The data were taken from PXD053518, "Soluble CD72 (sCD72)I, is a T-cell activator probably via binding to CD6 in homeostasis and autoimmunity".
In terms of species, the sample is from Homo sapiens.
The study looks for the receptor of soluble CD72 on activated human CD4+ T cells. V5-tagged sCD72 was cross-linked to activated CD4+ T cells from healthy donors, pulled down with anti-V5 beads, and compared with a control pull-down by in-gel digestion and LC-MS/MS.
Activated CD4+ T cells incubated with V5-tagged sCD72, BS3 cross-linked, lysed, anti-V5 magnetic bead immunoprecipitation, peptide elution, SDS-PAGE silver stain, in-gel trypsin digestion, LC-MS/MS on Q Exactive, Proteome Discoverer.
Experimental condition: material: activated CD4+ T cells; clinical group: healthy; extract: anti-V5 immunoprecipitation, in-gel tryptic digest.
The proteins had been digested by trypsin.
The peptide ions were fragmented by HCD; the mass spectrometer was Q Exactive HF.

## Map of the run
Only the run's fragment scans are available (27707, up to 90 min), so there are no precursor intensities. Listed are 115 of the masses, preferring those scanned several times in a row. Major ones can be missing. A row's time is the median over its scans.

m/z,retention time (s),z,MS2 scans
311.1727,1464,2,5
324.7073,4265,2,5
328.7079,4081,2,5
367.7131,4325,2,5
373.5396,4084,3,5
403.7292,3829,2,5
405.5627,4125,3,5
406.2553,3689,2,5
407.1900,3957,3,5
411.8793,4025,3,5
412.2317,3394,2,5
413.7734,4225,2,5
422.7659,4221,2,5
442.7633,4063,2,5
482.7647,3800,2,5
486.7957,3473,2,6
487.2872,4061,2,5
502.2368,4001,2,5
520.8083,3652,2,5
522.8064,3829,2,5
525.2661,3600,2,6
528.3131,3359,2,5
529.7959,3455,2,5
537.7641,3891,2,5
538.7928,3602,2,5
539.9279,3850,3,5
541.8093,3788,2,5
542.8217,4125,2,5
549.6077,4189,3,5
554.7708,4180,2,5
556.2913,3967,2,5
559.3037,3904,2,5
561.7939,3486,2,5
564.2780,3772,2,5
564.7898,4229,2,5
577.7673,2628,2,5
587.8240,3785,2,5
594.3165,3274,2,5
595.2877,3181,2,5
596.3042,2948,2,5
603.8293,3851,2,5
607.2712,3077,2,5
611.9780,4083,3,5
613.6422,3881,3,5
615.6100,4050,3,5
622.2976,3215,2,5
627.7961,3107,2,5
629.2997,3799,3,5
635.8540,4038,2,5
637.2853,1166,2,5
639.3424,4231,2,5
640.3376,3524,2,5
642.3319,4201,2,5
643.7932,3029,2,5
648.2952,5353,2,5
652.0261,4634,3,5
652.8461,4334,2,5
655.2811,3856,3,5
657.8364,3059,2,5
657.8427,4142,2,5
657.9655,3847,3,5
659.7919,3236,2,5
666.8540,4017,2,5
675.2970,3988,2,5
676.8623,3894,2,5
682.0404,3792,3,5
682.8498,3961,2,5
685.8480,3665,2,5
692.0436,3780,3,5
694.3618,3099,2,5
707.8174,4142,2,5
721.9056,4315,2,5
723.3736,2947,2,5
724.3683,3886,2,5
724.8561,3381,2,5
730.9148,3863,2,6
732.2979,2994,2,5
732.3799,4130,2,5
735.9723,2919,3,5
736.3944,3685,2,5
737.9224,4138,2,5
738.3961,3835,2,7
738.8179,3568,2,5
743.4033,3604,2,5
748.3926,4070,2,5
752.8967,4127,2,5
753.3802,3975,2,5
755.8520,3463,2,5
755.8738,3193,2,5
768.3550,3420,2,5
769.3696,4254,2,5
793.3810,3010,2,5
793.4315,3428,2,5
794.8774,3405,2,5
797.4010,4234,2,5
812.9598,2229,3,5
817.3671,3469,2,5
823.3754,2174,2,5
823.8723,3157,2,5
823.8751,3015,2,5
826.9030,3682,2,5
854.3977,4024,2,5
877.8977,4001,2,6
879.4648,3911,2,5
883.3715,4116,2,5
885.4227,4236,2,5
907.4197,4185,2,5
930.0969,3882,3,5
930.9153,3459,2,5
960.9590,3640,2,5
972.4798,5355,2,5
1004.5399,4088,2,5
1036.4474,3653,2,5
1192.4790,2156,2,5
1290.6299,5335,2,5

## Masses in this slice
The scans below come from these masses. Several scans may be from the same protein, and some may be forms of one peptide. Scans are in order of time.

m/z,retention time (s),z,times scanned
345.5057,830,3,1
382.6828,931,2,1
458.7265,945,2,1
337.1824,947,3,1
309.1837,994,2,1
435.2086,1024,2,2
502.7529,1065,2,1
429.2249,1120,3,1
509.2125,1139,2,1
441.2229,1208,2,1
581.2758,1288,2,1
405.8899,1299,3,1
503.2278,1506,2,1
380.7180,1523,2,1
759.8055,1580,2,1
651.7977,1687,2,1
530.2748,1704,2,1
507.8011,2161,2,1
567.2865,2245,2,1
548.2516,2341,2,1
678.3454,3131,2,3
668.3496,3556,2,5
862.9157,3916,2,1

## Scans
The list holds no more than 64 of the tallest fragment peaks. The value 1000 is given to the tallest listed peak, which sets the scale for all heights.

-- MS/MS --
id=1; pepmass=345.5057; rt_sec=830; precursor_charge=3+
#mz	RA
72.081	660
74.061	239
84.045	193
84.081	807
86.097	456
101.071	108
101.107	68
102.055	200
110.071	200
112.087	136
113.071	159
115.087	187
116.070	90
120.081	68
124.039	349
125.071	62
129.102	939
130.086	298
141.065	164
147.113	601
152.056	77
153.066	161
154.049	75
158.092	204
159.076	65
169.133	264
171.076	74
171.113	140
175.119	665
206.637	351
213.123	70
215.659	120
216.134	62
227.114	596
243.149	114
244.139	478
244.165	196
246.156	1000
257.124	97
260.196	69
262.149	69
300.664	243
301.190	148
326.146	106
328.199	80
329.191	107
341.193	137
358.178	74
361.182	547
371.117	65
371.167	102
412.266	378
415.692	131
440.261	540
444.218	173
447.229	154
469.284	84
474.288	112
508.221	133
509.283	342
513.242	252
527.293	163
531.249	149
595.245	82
Interpreted peaks: 72.081 (V immonium) | 112.087 (R-NH3 immonium) | 158.092 (y(1)-NH3) | 175.119 (y(1)) | 227.114 (b(2)-NH3) | 244.139 (b(2)) | 246.156 (y(2)) | 341.193 (b(3)) | 361.182 (y(3)) | 412.266 (a(4)) | 440.261 (b(4)) | 444.218 (y(4)-CH4SO) | 508.221 (y(4)) | 509.283 (b(5)-H2O) | 527.293 (b(5)) | 531.249 (y(5)-CH4SO) | 595.245 (y(5))
Likeliest peptide: SRPVSM[Oxidation]DAR
Estimated confidence: 0.99

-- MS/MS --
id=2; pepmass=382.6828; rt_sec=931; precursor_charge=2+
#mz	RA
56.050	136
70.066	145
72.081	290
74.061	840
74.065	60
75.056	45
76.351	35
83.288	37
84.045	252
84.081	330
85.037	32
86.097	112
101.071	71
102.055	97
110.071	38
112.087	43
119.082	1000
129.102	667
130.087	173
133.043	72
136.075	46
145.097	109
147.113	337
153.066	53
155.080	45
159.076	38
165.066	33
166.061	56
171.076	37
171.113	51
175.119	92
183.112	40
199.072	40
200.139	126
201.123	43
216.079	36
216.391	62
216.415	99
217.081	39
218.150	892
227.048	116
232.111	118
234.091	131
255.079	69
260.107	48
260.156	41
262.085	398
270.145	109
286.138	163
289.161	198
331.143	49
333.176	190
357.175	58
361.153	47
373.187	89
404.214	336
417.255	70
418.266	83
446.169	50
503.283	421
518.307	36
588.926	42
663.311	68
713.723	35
Interpreted peaks: 72.081 (V immonium) | 74.061 (a(1)) | 84.081 (K-NH3 immonium) | 129.102 (y(1)-H2O) | 130.087 (y(1)-NH3) | 133.043 (C(cam) immonium) | 147.113 (y(1)) | 171.113 (internal VA) | 200.139 (y(2)-H2O) | 201.123 (y(2)-NH3) | 218.150 (y(2)) | 232.111 (internal C[Carbamidomethyl]V-CO) | 234.091 (a(2)) | 260.107 (internal C[Carbamidomethyl]V) | 262.085 (b(2)) | 286.138 (internal VAD) | 331.143 (internal C[Carbamidomethyl]VA) | 333.176 (y(3)) | 357.175 (internal VADA) | 361.153 (b(3)) | 404.214 (y(4)) | 446.169 (internal C[Carbamidomethyl]VAD) | 503.283 (y(5)) | 663.311 (y(6))
Likeliest peptide: TC[Carbamidomethyl]VADAK
Estimated confidence: 0.99

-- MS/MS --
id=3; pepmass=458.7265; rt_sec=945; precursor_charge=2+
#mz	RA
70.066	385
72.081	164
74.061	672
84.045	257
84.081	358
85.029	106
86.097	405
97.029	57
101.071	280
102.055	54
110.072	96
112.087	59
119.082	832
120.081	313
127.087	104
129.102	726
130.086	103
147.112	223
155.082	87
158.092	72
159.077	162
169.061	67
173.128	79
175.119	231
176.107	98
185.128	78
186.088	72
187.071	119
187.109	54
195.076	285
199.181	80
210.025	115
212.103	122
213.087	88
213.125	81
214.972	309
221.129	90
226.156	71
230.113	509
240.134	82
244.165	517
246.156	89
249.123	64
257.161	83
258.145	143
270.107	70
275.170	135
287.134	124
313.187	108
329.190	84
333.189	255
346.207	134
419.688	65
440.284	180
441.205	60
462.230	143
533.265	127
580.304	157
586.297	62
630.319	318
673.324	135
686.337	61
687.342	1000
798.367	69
Interpreted peaks: 70.066 (P immonium) | 74.061 (a(1)) | 84.045 (E-H2O immonium) | 101.071 (Q immonium) | 102.055 (E immonium) | 112.087 (R-NH3 immonium) | 158.092 (y(1)-NH3) | 175.119 (y(1)) | 212.103 (b(2)-H2O) | 213.087 (b(2)-NH3) | 230.113 (b(2)) | 246.156 (y(2)) | 270.107 (b(3)-NH3) | 287.134 (b(3)) | 333.189 (y(3)) | 462.230 (y(4)) | 533.265 (y(5)) | 630.319 (y(6)) | 687.342 (y(7)) | 798.367 (y(8)-NH3)
Likeliest peptide: TQGPAESAR
Estimated confidence: 0.99

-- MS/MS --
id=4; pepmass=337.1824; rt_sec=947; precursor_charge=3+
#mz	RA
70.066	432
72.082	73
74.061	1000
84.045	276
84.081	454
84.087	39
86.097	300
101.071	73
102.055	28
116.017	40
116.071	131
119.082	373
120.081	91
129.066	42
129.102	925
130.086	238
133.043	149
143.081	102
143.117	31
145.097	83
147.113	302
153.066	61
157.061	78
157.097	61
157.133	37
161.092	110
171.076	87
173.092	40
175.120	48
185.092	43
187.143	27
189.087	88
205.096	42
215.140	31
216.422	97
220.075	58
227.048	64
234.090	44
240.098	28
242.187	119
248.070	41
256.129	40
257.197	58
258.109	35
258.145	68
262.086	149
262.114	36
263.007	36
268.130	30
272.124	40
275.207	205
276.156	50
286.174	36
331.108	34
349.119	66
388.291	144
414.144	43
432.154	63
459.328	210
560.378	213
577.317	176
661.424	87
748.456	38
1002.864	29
Interpreted peaks: 74.061 (y(1)^2+) | 84.081 (K-NH3 immonium) | 86.097 (L/I immonium) | 129.102 (y(1)-H2O) | 130.086 (y(1)-NH3) | 133.043 (C(cam) immonium) | 147.113 (y(1)) | 234.090 (a(2)) | 257.197 (y(2)-H2O) | 262.086 (b(2)) | 275.207 (y(2)) | 286.174 (internal TAL) | 331.108 (b(3)-H2O) | 349.119 (b(3)) | 388.291 (y(3)) | 432.154 (b(4)-H2O) | 459.328 (y(4)) | 560.378 (y(5)) | 661.424 (y(6)) | 748.456 (y(7))
Likeliest peptide: TC[Carbamidomethyl]STTALKK
Estimated confidence: 0.99

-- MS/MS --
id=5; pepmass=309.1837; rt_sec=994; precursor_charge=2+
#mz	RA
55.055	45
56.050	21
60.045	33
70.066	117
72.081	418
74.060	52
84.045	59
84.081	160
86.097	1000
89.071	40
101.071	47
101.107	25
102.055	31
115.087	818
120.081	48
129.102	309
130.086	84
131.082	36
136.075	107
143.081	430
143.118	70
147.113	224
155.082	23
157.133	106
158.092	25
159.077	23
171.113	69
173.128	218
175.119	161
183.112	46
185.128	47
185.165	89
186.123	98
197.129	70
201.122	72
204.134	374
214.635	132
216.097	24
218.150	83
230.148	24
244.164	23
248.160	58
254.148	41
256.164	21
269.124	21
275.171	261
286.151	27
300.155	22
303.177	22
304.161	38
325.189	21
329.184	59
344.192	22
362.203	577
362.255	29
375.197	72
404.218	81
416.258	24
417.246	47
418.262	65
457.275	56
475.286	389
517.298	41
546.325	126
Interpreted peaks: 60.045 (S immonium) | 84.081 (K-NH3 immonium) | 86.097 (L/I immonium) | 101.107 (K immonium) | 115.087 (a(2)) | 129.102 (y(1)-H2O) | 130.086 (y(1)-NH3) | 131.082 (internal SA-CO) | 143.081 (b(2)) | 147.113 (y(1)) | 157.133 (internal AL-CO) | 159.077 (internal SA) | 173.128 (internal LS-CO) | 183.112 (internal LS-H2O) | 185.128 (internal AL) | 186.123 (y(2)-H2O) | 201.122 (internal LS) | 204.134 (y(2)) | 216.097 (internal SAG) | 256.164 (b(3)) | 275.171 (y(3)) | 325.189 (b(4)-H2O) | 329.184 (internal LSAG) | 344.192 (y(4)-H2O) | 362.203 (y(4)) | 457.275 (y(5)-H2O) | 475.286 (y(5)) | 546.325 (y(6))
Likeliest peptide: AALSAGK
Estimated confidence: 0.99

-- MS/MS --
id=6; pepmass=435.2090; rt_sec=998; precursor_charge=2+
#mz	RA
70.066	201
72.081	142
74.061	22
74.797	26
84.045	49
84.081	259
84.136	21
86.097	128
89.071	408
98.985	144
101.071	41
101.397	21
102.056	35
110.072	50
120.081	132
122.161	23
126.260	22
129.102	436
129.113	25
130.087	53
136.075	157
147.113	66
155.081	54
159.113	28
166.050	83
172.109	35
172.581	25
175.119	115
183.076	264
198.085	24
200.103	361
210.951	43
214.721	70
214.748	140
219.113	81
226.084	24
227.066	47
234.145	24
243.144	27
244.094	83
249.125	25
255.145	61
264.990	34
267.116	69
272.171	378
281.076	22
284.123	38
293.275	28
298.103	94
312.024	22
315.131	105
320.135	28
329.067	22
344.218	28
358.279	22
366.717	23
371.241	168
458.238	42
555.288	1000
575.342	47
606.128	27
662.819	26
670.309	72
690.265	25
Interpreted peaks: 70.066 (P immonium) | 84.045 (E-H2O immonium) | 101.071 (Q immonium) | 102.056 (E immonium) | 129.113 (R immonium) | 155.081 (internal PG) | 172.109 (a(2)) | 175.119 (y(1)) | 183.076 (b(2)-NH3) | 200.103 (b(2)) | 244.094 (internal QD) | 255.145 (y(2)-NH3) | 272.171 (y(2)) | 284.123 (internal PGE) | 298.103 (b(3)-NH3) | 315.131 (b(3)) | 458.238 (y(4)) | 555.288 (y(5)) | 670.309 (y(6))
Likeliest peptide: AQDPGEPR
Estimated confidence: 0.98

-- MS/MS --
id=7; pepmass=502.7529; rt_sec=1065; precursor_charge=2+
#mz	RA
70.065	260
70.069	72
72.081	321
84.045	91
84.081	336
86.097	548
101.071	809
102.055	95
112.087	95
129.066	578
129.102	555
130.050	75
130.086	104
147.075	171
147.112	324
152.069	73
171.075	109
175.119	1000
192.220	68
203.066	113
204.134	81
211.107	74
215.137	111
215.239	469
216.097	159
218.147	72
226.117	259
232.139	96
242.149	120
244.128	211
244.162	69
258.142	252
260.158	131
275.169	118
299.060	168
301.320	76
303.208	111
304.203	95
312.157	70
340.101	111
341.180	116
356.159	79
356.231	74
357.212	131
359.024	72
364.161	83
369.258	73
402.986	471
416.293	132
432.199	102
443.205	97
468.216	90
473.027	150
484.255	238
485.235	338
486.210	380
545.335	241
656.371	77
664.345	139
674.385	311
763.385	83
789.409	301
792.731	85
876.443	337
Interpreted peaks: 84.045 (E-H2O immonium) | 84.081 (K-NH3 immonium) | 86.097 (L/I immonium) | 101.071 (a(2)) | 102.055 (E immonium) | 112.087 (R-NH3 immonium) | 129.066 (b(2)) | 175.119 (y(1)) | 216.097 (b(3)) | 303.208 (y(2)) | 416.293 (y(3)) | 545.335 (y(4)) | 656.371 (y(5)-H2O) | 674.385 (y(5)) | 789.409 (y(6)) | 876.443 (y(7))
Likeliest peptide: GASDEEIKR
Estimated confidence: 0.99

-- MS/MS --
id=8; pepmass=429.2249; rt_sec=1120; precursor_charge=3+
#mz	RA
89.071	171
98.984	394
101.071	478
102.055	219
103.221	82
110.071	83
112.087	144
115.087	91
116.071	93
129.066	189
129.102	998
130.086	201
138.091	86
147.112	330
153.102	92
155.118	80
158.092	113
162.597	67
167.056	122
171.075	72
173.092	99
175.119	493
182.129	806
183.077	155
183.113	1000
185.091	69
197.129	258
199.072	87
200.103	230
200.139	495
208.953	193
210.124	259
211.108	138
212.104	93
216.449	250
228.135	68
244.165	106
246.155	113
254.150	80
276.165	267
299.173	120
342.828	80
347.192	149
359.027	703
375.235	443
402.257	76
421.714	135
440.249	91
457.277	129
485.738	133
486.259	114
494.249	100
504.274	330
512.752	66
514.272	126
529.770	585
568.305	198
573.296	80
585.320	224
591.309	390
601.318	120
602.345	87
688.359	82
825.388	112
Interpreted peaks: 101.071 (a(1)) | 102.055 (E immonium) | 112.087 (R-NH3 immonium) | 158.092 (y(1)-NH3) | 175.119 (y(1)) | 200.139 (a(2)) | 210.124 (b(2)-H2O) | 211.108 (b(2)-NH3) | 228.135 (b(2)) | 246.155 (y(2)) | 299.173 (b(3)) | 402.257 (y(3)) | 421.714 (y(7)-NH3^2+) | 485.738 (y(8)-NH3^2+) | 494.249 (y(8)^2+) | 514.272 (y(4)-NH3) | 529.770 (y(9)^2+) | 585.320 (y(5)-NH3) | 602.345 (y(5))
Likeliest peptide: QVAQQEAERAR
Estimated confidence: 0.99

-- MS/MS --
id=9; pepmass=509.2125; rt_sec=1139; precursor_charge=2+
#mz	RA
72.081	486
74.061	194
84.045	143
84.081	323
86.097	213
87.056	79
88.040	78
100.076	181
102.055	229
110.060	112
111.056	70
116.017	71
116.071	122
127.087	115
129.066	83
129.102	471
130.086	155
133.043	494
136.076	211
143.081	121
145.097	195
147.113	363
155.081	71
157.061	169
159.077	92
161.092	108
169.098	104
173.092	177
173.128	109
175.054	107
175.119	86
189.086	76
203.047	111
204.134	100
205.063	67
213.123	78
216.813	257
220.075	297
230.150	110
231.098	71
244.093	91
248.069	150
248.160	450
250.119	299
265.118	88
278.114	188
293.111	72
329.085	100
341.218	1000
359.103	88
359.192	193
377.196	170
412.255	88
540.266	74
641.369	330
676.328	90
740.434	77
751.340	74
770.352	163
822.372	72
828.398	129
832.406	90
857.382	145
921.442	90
Interpreted peaks: 74.061 (T immonium) | 84.045 (E-H2O immonium) | 84.081 (K-NH3 immonium) | 102.055 (E immonium) | 129.102 (y(1)-H2O) | 130.086 (y(1)-NH3) | 133.043 (a(1)) | 136.076 (Y immonium) | 147.113 (y(1)) | 220.075 (a(2)) | 230.150 (y(2)-H2O) | 248.069 (b(2)) | 248.160 (y(2)) | 359.103 (b(3)-H2O) | 359.192 (y(3)-H2O) | 377.196 (y(3)) | 540.266 (y(4)) | 770.352 (y(6)) | 857.382 (y(7))
Likeliest peptide: C[Carbamidomethyl]SETYETK
Estimated confidence: 0.99

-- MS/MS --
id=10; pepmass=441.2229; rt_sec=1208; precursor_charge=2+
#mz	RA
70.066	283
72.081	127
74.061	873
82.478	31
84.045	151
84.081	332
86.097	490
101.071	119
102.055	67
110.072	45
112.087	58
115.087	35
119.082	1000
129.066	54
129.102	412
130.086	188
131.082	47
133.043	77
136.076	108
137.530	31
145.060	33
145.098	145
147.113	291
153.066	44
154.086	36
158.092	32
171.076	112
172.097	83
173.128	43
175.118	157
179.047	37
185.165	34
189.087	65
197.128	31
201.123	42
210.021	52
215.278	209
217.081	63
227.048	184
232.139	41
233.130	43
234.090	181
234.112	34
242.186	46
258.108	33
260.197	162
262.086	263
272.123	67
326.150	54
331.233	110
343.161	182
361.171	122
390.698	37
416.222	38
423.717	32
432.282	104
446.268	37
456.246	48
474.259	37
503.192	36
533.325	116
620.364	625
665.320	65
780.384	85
Against scan 4, this peptide measures about 128.09 Da lighter. The peaks in common include that scan's b(2) and y(1). Shifted by that mass: scan 4's y(3) to 260.197 (y(2) here), y(4) to 331.233 (y(3) here), y(5) to 432.282 (y(4) here), y(6) to 533.325 (y(5) here), y(7) to 620.364 (y(6) here).
Interpreted peaks: 74.061 (a(1)) | 84.081 (K-NH3 immonium) | 86.097 (L/I immonium) | 129.102 (y(1)-H2O) | 130.086 (y(1)-NH3) | 133.043 (C(cam) immonium) | 147.113 (y(1)) | 234.090 (a(2)) | 242.186 (y(2)-H2O) | 260.197 (y(2)) | 262.086 (b(2)) | 331.233 (y(3)) | 361.171 (internal STTA) | 390.698 (y(7)^2+) | 432.282 (y(4)) | 533.325 (y(5)) | 620.364 (y(6)) | 780.384 (y(7))
Likeliest peptide: TC[Carbamidomethyl]STTALK
Estimated confidence: 0.99

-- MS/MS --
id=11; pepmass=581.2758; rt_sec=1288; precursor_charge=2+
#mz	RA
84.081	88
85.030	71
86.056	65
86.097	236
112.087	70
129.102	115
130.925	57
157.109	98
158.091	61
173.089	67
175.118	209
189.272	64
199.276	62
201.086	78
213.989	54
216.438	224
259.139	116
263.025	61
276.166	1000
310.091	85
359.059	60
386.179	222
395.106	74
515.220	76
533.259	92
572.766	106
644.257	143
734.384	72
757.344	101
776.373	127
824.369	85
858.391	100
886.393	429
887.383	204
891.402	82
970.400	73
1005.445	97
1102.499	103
Interpreted peaks: 86.097 (L/I immonium) | 112.087 (R-NH3 immonium) | 157.109 (y(1)-H2O) | 158.091 (y(1)-NH3) | 175.118 (y(1)) | 259.139 (y(2)-NH3) | 276.166 (y(2)) | 386.179 (b(3)) | 515.220 (b(4)) | 572.766 (prec-NH3^2+) | 644.257 (b(5)) | 757.344 (b(6)) | 776.373 (y(6)) | 858.391 (a(7)) | 886.393 (b(7)) | 891.402 (y(7)) | 970.400 (b(8)-NH3) | 1005.445 (y(8))
Likeliest peptide: RNDEELETR
Estimated confidence: 0.99

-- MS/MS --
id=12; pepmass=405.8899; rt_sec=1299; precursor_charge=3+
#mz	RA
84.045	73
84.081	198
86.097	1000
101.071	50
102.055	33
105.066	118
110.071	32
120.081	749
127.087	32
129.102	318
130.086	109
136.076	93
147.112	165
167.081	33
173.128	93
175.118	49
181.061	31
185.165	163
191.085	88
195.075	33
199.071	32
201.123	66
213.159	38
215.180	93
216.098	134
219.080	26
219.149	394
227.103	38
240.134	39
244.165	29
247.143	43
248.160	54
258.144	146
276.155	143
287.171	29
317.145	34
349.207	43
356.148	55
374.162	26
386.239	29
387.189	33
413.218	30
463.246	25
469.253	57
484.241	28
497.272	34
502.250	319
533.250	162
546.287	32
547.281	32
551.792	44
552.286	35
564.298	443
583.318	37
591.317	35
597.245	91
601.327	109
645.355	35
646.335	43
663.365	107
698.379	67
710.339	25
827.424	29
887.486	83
Interpreted peaks: 84.045 (E-H2O immonium) | 84.081 (K-NH3 immonium) | 86.097 (L/I immonium) | 101.071 (Q immonium) | 102.055 (E immonium) | 129.102 (y(1)-H2O) | 130.086 (y(1)-NH3) | 147.112 (y(1)) | 173.128 (a(2)) | 201.123 (b(2)) | 258.144 (y(2)-H2O) | 276.155 (y(2)) | 287.171 (internal GTK) | 356.148 (internal PEE) | 386.239 (internal GTKV) | 387.189 (y(3)-H2O) | 484.241 (y(4)-H2O) | 502.250 (y(4)) | 551.792 (y(10)^2+) | 601.327 (y(5)) | 887.486 (y(8))
Likeliest peptide: ISQGTKVPEEK
Estimated confidence: 0.99

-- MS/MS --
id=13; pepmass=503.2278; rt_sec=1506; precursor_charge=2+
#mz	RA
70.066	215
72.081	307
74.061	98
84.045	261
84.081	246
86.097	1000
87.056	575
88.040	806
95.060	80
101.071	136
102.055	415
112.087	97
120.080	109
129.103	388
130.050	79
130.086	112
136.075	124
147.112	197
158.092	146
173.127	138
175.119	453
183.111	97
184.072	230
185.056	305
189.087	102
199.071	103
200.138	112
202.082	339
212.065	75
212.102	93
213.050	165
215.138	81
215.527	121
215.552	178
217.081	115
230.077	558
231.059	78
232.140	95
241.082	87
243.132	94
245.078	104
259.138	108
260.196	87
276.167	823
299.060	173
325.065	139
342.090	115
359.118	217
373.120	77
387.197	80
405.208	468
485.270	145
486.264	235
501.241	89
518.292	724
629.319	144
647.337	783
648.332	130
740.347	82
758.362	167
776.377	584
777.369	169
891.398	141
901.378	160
Against scan 11, the neutral mass is about 156.10 Da lighter. Shared peaks include scan 11's y(1), y(2), y(6) and y(7). Moved by the same mass: that scan's b(3) to 230.077 (b(2) here), b(4) to 359.118 (b(3) here).
Interpreted peaks: 74.061 (T immonium) | 84.045 (E-H2O immonium) | 86.097 (L/I immonium) | 87.056 (a(1)) | 88.040 (D immonium) | 102.055 (E immonium) | 112.087 (R-NH3 immonium) | 158.092 (y(1)-NH3) | 175.119 (y(1)) | 202.082 (a(2)) | 212.065 (b(2)-H2O) | 213.050 (b(2)-NH3) | 215.138 (internal EL-CO) | 217.081 (internal DE-CO) | 230.077 (b(2)) | 243.132 (internal EL) | 245.078 (internal DE) | 259.138 (y(2)-NH3) | 276.167 (y(2)) | 342.090 (b(3)-NH3) | 359.118 (b(3)) | 387.197 (y(3)-H2O) | 405.208 (y(3)) | 518.292 (y(4)) | 629.319 (y(5)-H2O) | 647.337 (y(5)) | 758.362 (y(6)-H2O) | 776.377 (y(6)) | 891.398 (y(7))
Likeliest peptide: NDEELETR
Estimated confidence: 0.99

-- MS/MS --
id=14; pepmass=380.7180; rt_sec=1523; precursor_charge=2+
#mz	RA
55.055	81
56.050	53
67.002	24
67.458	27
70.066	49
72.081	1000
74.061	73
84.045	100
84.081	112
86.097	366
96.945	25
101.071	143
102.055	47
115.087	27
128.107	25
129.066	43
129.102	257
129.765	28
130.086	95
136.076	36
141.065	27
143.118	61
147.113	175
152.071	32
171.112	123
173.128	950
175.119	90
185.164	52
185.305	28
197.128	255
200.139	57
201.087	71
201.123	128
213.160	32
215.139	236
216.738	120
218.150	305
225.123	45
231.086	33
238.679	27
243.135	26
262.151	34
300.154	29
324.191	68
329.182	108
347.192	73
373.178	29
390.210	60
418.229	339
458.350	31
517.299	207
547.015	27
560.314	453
Interpreted peaks: 72.081 (V immonium) | 84.045 (E-H2O immonium) | 84.081 (K-NH3 immonium) | 86.097 (L/I immonium) | 102.055 (a(1)) | 129.102 (y(1)-H2O) | 130.086 (y(1)-NH3) | 143.118 (internal VA-CO) | 147.113 (y(1)) | 171.112 (internal VA) | 185.164 (internal LV-CO) | 200.139 (y(2)-H2O) | 201.087 (internal AE) | 201.123 (y(2)-NH3) | 213.160 (internal LV) | 215.139 (a(2)) | 218.150 (y(2)) | 225.123 (b(2)-H2O) | 243.135 (b(2)) | 300.154 (internal VAE) | 324.191 (b(3)-H2O) | 329.182 (y(3)-H2O) | 347.192 (y(3)) | 418.229 (y(4)) | 517.299 (y(5))
Likeliest peptide: ELVAEAK via the M+1 peak
Estimated confidence: 0.99

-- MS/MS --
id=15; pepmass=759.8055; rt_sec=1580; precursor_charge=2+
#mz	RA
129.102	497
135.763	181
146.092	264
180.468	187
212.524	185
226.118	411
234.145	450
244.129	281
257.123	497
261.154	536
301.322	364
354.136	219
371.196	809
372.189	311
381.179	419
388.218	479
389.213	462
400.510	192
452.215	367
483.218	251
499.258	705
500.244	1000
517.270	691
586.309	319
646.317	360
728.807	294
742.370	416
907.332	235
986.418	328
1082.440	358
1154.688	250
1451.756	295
Interpreted peaks: 129.102 (y(1)-H2O) | 226.118 (b(3)-H2O) | 234.145 (y(2)) | 244.129 (b(3)) | 381.179 (y(3)) | 388.218 (y(4)-CH4SO) | 452.215 (y(4)) | 986.418 (y(8)) | 1082.440 (y(9)-CH4SO)
Likeliest peptide: AATEC[Carbamidomethyl]M[Oxidation]C[Carbamidomethyl]NLAM[Oxidation]SK
Estimated confidence: 0.90

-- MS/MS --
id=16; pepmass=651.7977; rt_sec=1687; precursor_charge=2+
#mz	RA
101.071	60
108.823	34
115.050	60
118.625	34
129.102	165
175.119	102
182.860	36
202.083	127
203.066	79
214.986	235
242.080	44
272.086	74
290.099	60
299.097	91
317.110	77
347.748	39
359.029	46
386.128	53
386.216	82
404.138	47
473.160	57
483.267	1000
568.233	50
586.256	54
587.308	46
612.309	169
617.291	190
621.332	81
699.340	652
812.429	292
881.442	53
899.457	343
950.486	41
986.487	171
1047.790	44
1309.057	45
Interpreted peaks: 115.050 (b(2)) | 175.119 (y(1)) | 202.083 (b(3)) | 203.066 (internal SD) | 272.086 (internal SDS-H2O) | 290.099 (internal SDS) | 299.097 (b(4)-H2O) | 317.110 (b(4)) | 386.128 (b(5)-H2O) | 386.216 (y(4)) | 404.138 (b(5)) | 473.160 (b(6)-H2O) | 483.267 (y(5)) | 612.309 (y(6)) | 699.340 (y(7)) | 812.429 (y(8)) | 881.442 (y(9)-H2O) | 899.457 (y(9)) | 986.487 (y(10))
Likeliest peptide: GGSDSSLSEPGPGR
Estimated confidence: 0.99

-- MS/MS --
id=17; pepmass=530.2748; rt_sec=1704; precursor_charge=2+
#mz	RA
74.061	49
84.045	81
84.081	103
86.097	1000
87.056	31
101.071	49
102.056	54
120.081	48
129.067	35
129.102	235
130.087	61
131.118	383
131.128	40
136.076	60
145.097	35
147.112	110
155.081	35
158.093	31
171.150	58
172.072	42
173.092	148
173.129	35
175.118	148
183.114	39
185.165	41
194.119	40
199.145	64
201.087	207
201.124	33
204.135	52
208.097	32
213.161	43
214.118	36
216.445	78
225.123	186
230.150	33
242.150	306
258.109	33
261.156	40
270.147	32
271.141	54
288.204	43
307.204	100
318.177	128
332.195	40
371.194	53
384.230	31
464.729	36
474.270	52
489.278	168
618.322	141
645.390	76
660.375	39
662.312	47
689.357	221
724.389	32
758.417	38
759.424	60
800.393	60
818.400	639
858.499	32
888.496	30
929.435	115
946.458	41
Interpreted peaks: 84.045 (E-H2O immonium) | 86.097 (L/I immonium) | 87.056 (N immonium) | 101.071 (Q immonium) | 102.056 (E immonium) | 158.093 (y(1)-NH3) | 173.092 (internal EA-CO) | 175.118 (y(1)) | 201.087 (internal EA) | 225.123 (b(2)-NH3) | 242.150 (b(2)) | 258.109 (internal QE) | 288.204 (y(2)) | 371.194 (b(3)) | 464.729 (y(8)-H2O^2+) | 489.278 (y(4)) | 618.322 (y(5)) | 689.357 (y(6)) | 800.393 (y(7)-H2O) | 818.400 (y(7)) | 929.435 (y(8)-NH3) | 946.458 (y(8))
Likeliest peptide: LQEAESNLR
Estimated confidence: 0.99

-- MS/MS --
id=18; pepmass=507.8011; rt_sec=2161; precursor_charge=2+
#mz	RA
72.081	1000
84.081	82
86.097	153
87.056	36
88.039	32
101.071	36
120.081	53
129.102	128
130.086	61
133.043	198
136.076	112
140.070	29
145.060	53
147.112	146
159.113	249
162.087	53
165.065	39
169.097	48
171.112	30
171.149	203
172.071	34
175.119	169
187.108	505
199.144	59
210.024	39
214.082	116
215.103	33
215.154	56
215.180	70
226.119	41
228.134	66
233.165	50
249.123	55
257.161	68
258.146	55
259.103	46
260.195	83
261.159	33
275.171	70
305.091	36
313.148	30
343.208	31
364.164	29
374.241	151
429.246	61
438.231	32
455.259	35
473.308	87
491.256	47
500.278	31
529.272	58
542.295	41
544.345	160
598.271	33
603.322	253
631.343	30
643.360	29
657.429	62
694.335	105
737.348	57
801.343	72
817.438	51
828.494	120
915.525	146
Interpreted peaks: 72.081 (V immonium) | 84.081 (K-NH3 immonium) | 86.097 (L/I immonium) | 87.056 (N immonium) | 101.071 (Q immonium) | 129.102 (y(1)-H2O) | 130.086 (y(1)-NH3) | 145.060 (internal SG) | 147.112 (y(1)) | 159.113 (a(2)) | 169.097 (b(2)-H2O) | 171.112 (internal AV) | 171.149 (internal VV-CO) | 172.071 (internal GN) | 187.108 (b(2)) | 199.144 (internal VV) | 226.119 (b(3)-H2O) | 228.134 (internal NL) | 257.161 (y(2)-H2O) | 258.146 (y(2)-NH3) | 259.103 (internal SGN) | 275.171 (y(2)) | 374.241 (y(3)) | 473.308 (y(4)) | 542.295 (b(6)) | 544.345 (y(5)) | 657.429 (y(6)) | 828.494 (y(8)) | 915.525 (y(9))
Likeliest peptide: VSGNLAVVQK
Estimated confidence: 0.99

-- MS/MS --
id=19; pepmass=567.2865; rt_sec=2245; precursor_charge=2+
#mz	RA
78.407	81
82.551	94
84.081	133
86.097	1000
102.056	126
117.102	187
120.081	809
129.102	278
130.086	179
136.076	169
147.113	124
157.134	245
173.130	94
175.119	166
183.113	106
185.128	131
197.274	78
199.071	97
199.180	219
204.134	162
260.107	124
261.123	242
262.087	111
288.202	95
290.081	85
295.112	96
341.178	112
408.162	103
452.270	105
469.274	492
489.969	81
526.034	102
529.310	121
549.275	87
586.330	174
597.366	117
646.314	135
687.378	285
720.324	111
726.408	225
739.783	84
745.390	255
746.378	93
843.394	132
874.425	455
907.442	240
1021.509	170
Interpreted peaks: 84.081 (K-NH3 immonium) | 102.056 (E immonium) | 120.081 (F immonium) | 129.102 (y(1)-H2O) | 130.086 (y(1)-NH3) | 147.113 (y(1)) | 204.134 (y(2)) | 261.123 (b(2)) | 408.162 (b(3)) | 469.274 (y(5)) | 597.366 (y(6)) | 726.408 (y(7))
Likeliest peptide: [Acetyl]-AFM[Oxidation]EKPPAGK
Estimated confidence: 0.99

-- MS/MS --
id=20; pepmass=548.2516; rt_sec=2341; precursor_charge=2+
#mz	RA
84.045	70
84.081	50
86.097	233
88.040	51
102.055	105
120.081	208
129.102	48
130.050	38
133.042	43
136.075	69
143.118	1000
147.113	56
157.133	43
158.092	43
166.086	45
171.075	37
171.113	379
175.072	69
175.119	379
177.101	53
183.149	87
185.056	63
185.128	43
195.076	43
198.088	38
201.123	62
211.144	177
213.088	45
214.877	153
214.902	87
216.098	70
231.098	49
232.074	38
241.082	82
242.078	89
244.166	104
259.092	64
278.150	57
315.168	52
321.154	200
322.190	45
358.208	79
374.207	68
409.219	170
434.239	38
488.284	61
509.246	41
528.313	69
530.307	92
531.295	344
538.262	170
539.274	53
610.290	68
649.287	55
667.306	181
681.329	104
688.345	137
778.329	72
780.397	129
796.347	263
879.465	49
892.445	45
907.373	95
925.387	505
Interpreted peaks: 84.045 (E-H2O immonium) | 102.055 (E immonium) | 120.081 (F immonium) | 143.118 (a(2)) | 166.086 (y(1)) | 171.113 (b(2)) | 231.098 (internal EE-CO) | 241.082 (internal EE-H2O) | 259.092 (internal EE) | 322.190 (y(2)) | 409.219 (y(3)) | 538.262 (y(4)) | 649.287 (y(5)-H2O) | 667.306 (y(5)) | 778.329 (y(6)-H2O) | 796.347 (y(6)) | 907.373 (y(7)-H2O) | 925.387 (y(7))
Likeliest peptide: AVEEEESRF
Estimated confidence: 0.99

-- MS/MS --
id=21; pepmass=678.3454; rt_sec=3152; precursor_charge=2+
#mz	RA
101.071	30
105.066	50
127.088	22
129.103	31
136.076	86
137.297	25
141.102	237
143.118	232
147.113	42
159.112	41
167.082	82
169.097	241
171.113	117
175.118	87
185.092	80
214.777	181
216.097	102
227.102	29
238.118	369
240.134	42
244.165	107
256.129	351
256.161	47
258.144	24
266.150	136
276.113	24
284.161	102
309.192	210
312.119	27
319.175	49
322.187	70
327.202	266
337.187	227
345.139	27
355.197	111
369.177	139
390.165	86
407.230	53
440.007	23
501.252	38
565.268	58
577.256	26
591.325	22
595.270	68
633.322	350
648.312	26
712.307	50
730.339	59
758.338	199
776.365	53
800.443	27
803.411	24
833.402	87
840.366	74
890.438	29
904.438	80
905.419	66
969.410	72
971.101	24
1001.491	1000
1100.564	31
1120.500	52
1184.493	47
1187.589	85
Interpreted peaks: 129.103 (y(1)-H2O) | 136.076 (Y immonium) | 141.102 (a(2)) | 147.113 (y(1)) | 167.082 (internal PS-H2O) | 169.097 (b(2)) | 185.092 (internal PS) | 227.102 (internal EP) | 238.118 (b(3)-H2O) | 240.134 (internal PAA) | 244.165 (y(2)) | 256.129 (b(3)) | 266.150 (internal PSV-H2O) | 284.161 (internal PSV) | 327.202 (a(4)) | 337.187 (b(4)-H2O) | 355.197 (b(4)) | 369.177 (internal PAAE) | 390.165 (internal PEY) | 407.230 (y(3)) | 501.252 (y(9)^2+) | 595.270 (internal PAAEPE) | 633.322 (y(5)) | 833.402 (y(7)) | 904.438 (y(8)) | 1001.491 (y(9)) | 1100.564 (y(10)) | 1187.589 (y(11))
Likeliest peptide: APSVPAAEPEYPK
Estimated confidence: 0.99

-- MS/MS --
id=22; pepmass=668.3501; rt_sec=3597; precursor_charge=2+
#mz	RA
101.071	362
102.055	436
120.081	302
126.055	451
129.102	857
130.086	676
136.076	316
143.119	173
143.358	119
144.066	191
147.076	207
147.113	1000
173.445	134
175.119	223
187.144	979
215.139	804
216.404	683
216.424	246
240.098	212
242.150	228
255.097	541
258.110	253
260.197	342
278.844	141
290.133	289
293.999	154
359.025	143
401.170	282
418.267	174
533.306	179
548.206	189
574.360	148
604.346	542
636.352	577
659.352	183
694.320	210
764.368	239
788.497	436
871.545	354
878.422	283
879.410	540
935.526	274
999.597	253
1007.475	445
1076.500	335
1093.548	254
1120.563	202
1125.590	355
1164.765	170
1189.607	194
Interpreted peaks: 101.071 (Q immonium) | 102.055 (E immonium) | 129.102 (y(1)-H2O) | 130.086 (y(1)-NH3) | 144.066 (b(1)) | 147.113 (y(1)) | 255.097 (b(2)-H2O) | 260.197 (y(2)) | 401.170 (b(3)) | 418.267 (y(4)) | 548.206 (b(4)) | 574.360 (y(5)) | 636.352 (prec-CH4SO^2+) | 659.352 (prec-H2O^2+) | 788.497 (y(7)) | 935.526 (y(8)) | 999.597 (y(9)-CH4SO) | 1076.500 (b(9)) | 1125.590 (b(10)-CH4SO) | 1189.607 (b(10))
Likeliest peptide: [Acetyl]-TEQM[Oxidation]TLRGTLK
Estimated confidence: 0.99

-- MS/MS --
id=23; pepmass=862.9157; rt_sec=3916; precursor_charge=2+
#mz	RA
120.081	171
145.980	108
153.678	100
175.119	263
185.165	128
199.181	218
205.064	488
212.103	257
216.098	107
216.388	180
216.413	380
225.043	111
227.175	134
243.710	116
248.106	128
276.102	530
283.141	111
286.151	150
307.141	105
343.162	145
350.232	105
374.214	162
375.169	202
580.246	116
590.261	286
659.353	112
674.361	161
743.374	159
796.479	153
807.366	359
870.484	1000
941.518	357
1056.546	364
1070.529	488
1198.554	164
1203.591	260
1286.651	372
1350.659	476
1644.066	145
Interpreted peaks: 120.081 (F immonium) | 175.119 (y(1)) | 205.064 (b(2)) | 212.103 (b(3)-CH4SO) | 248.106 (a(3)) | 276.102 (b(3)) | 374.214 (y(4)) | 375.169 (b(4)) | 674.361 (y(8)) | 870.484 (y(10)) | 941.518 (y(11)) | 1056.546 (y(12)) | 1203.591 (y(13)) | 1286.651 (y(14)-CH4SO) | 1350.659 (y(14))
Likeliest peptide: M[Oxidation]GAVFM[Oxidation]DAPVSGGVGAAR
Estimated confidence: 0.90

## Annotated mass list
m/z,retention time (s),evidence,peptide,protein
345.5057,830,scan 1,SRPVSM[Oxidation]DAR,STK10
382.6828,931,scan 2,TC[Carbamidomethyl]VADAK,ARHGAP45
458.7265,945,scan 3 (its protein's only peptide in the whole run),TQGPAESAR,SLAMF6 (rests on one peptide)
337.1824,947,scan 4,TC[Carbamidomethyl]STTALKK,HP1BP3
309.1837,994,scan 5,AALSAGK,ACAA2 (or a close relative)
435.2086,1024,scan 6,AQDPGEPR,CD5
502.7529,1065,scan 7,GASDEEIKR,DNAJB1
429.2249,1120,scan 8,QVAQQEAERAR,PHB1
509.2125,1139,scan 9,C[Carbamidomethyl]SETYETK,SUN2 (or a close relative)
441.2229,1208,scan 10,TC[Carbamidomethyl]STTALK,HP1BP3
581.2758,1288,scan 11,RNDEELETR,CD2
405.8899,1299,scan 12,ISQGTKVPEEK,PRKCB
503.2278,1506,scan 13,NDEELETR,CD2
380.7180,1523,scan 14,ELVAEAK via the M+1 peak,STK10
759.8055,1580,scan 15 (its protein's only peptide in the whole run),AATEC[Carbamidomethyl]M[Oxidation]C[Carbamidomethyl]NLAM[Oxidation]SK,UNC45A (rests on one peptide)
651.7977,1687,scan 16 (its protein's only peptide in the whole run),GGSDSSLSEPGPGR,SYNE1 (rests on one peptide)
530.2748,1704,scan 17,LQEAESNLR,ARHGAP45
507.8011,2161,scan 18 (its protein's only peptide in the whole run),VSGNLAVVQK,ARHGAP9 (rests on one peptide)
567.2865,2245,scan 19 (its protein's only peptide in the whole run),[Acetyl]-AFM[Oxidation]EKPPAGK,PXK (rests on one peptide)
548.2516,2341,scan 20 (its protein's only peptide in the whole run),AVEEEESRF,CYTIP (rests on one peptide)
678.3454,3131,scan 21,APSVPAAEPEYPK,AK2
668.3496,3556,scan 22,[Acetyl]-TEQM[Oxidation]TLRGTLK,RACK1
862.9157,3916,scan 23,M[Oxidation]GAVFM[Oxidation]DAPVSGGVGAAR,HIBADH

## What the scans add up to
- Scans 1 and 14: 2 peptides of Serine/threonine-protein kinase 10 (STK10, O94804). These scans cover residues 305-311 and 413-421 of its 968 residues.
- Scans 2 and 17: 2 peptides of Rho GTPase-activating protein 45 (ARHGAP45, Q92619). These scans cover residues 395-403 and 468-474 of its 1136 residues.
- Scans 4 and 10: 2 peptides of Heterochromatin protein 1-binding protein 3 (HP1BP3, Q5SSJ5). These scans cover residues 358-366 of its 553 residues.
- Scans 11 and 13: 2 peptides of T-cell surface antigen CD2 (CD2, P06729). These scans cover residues 244-252 of its 351 residues.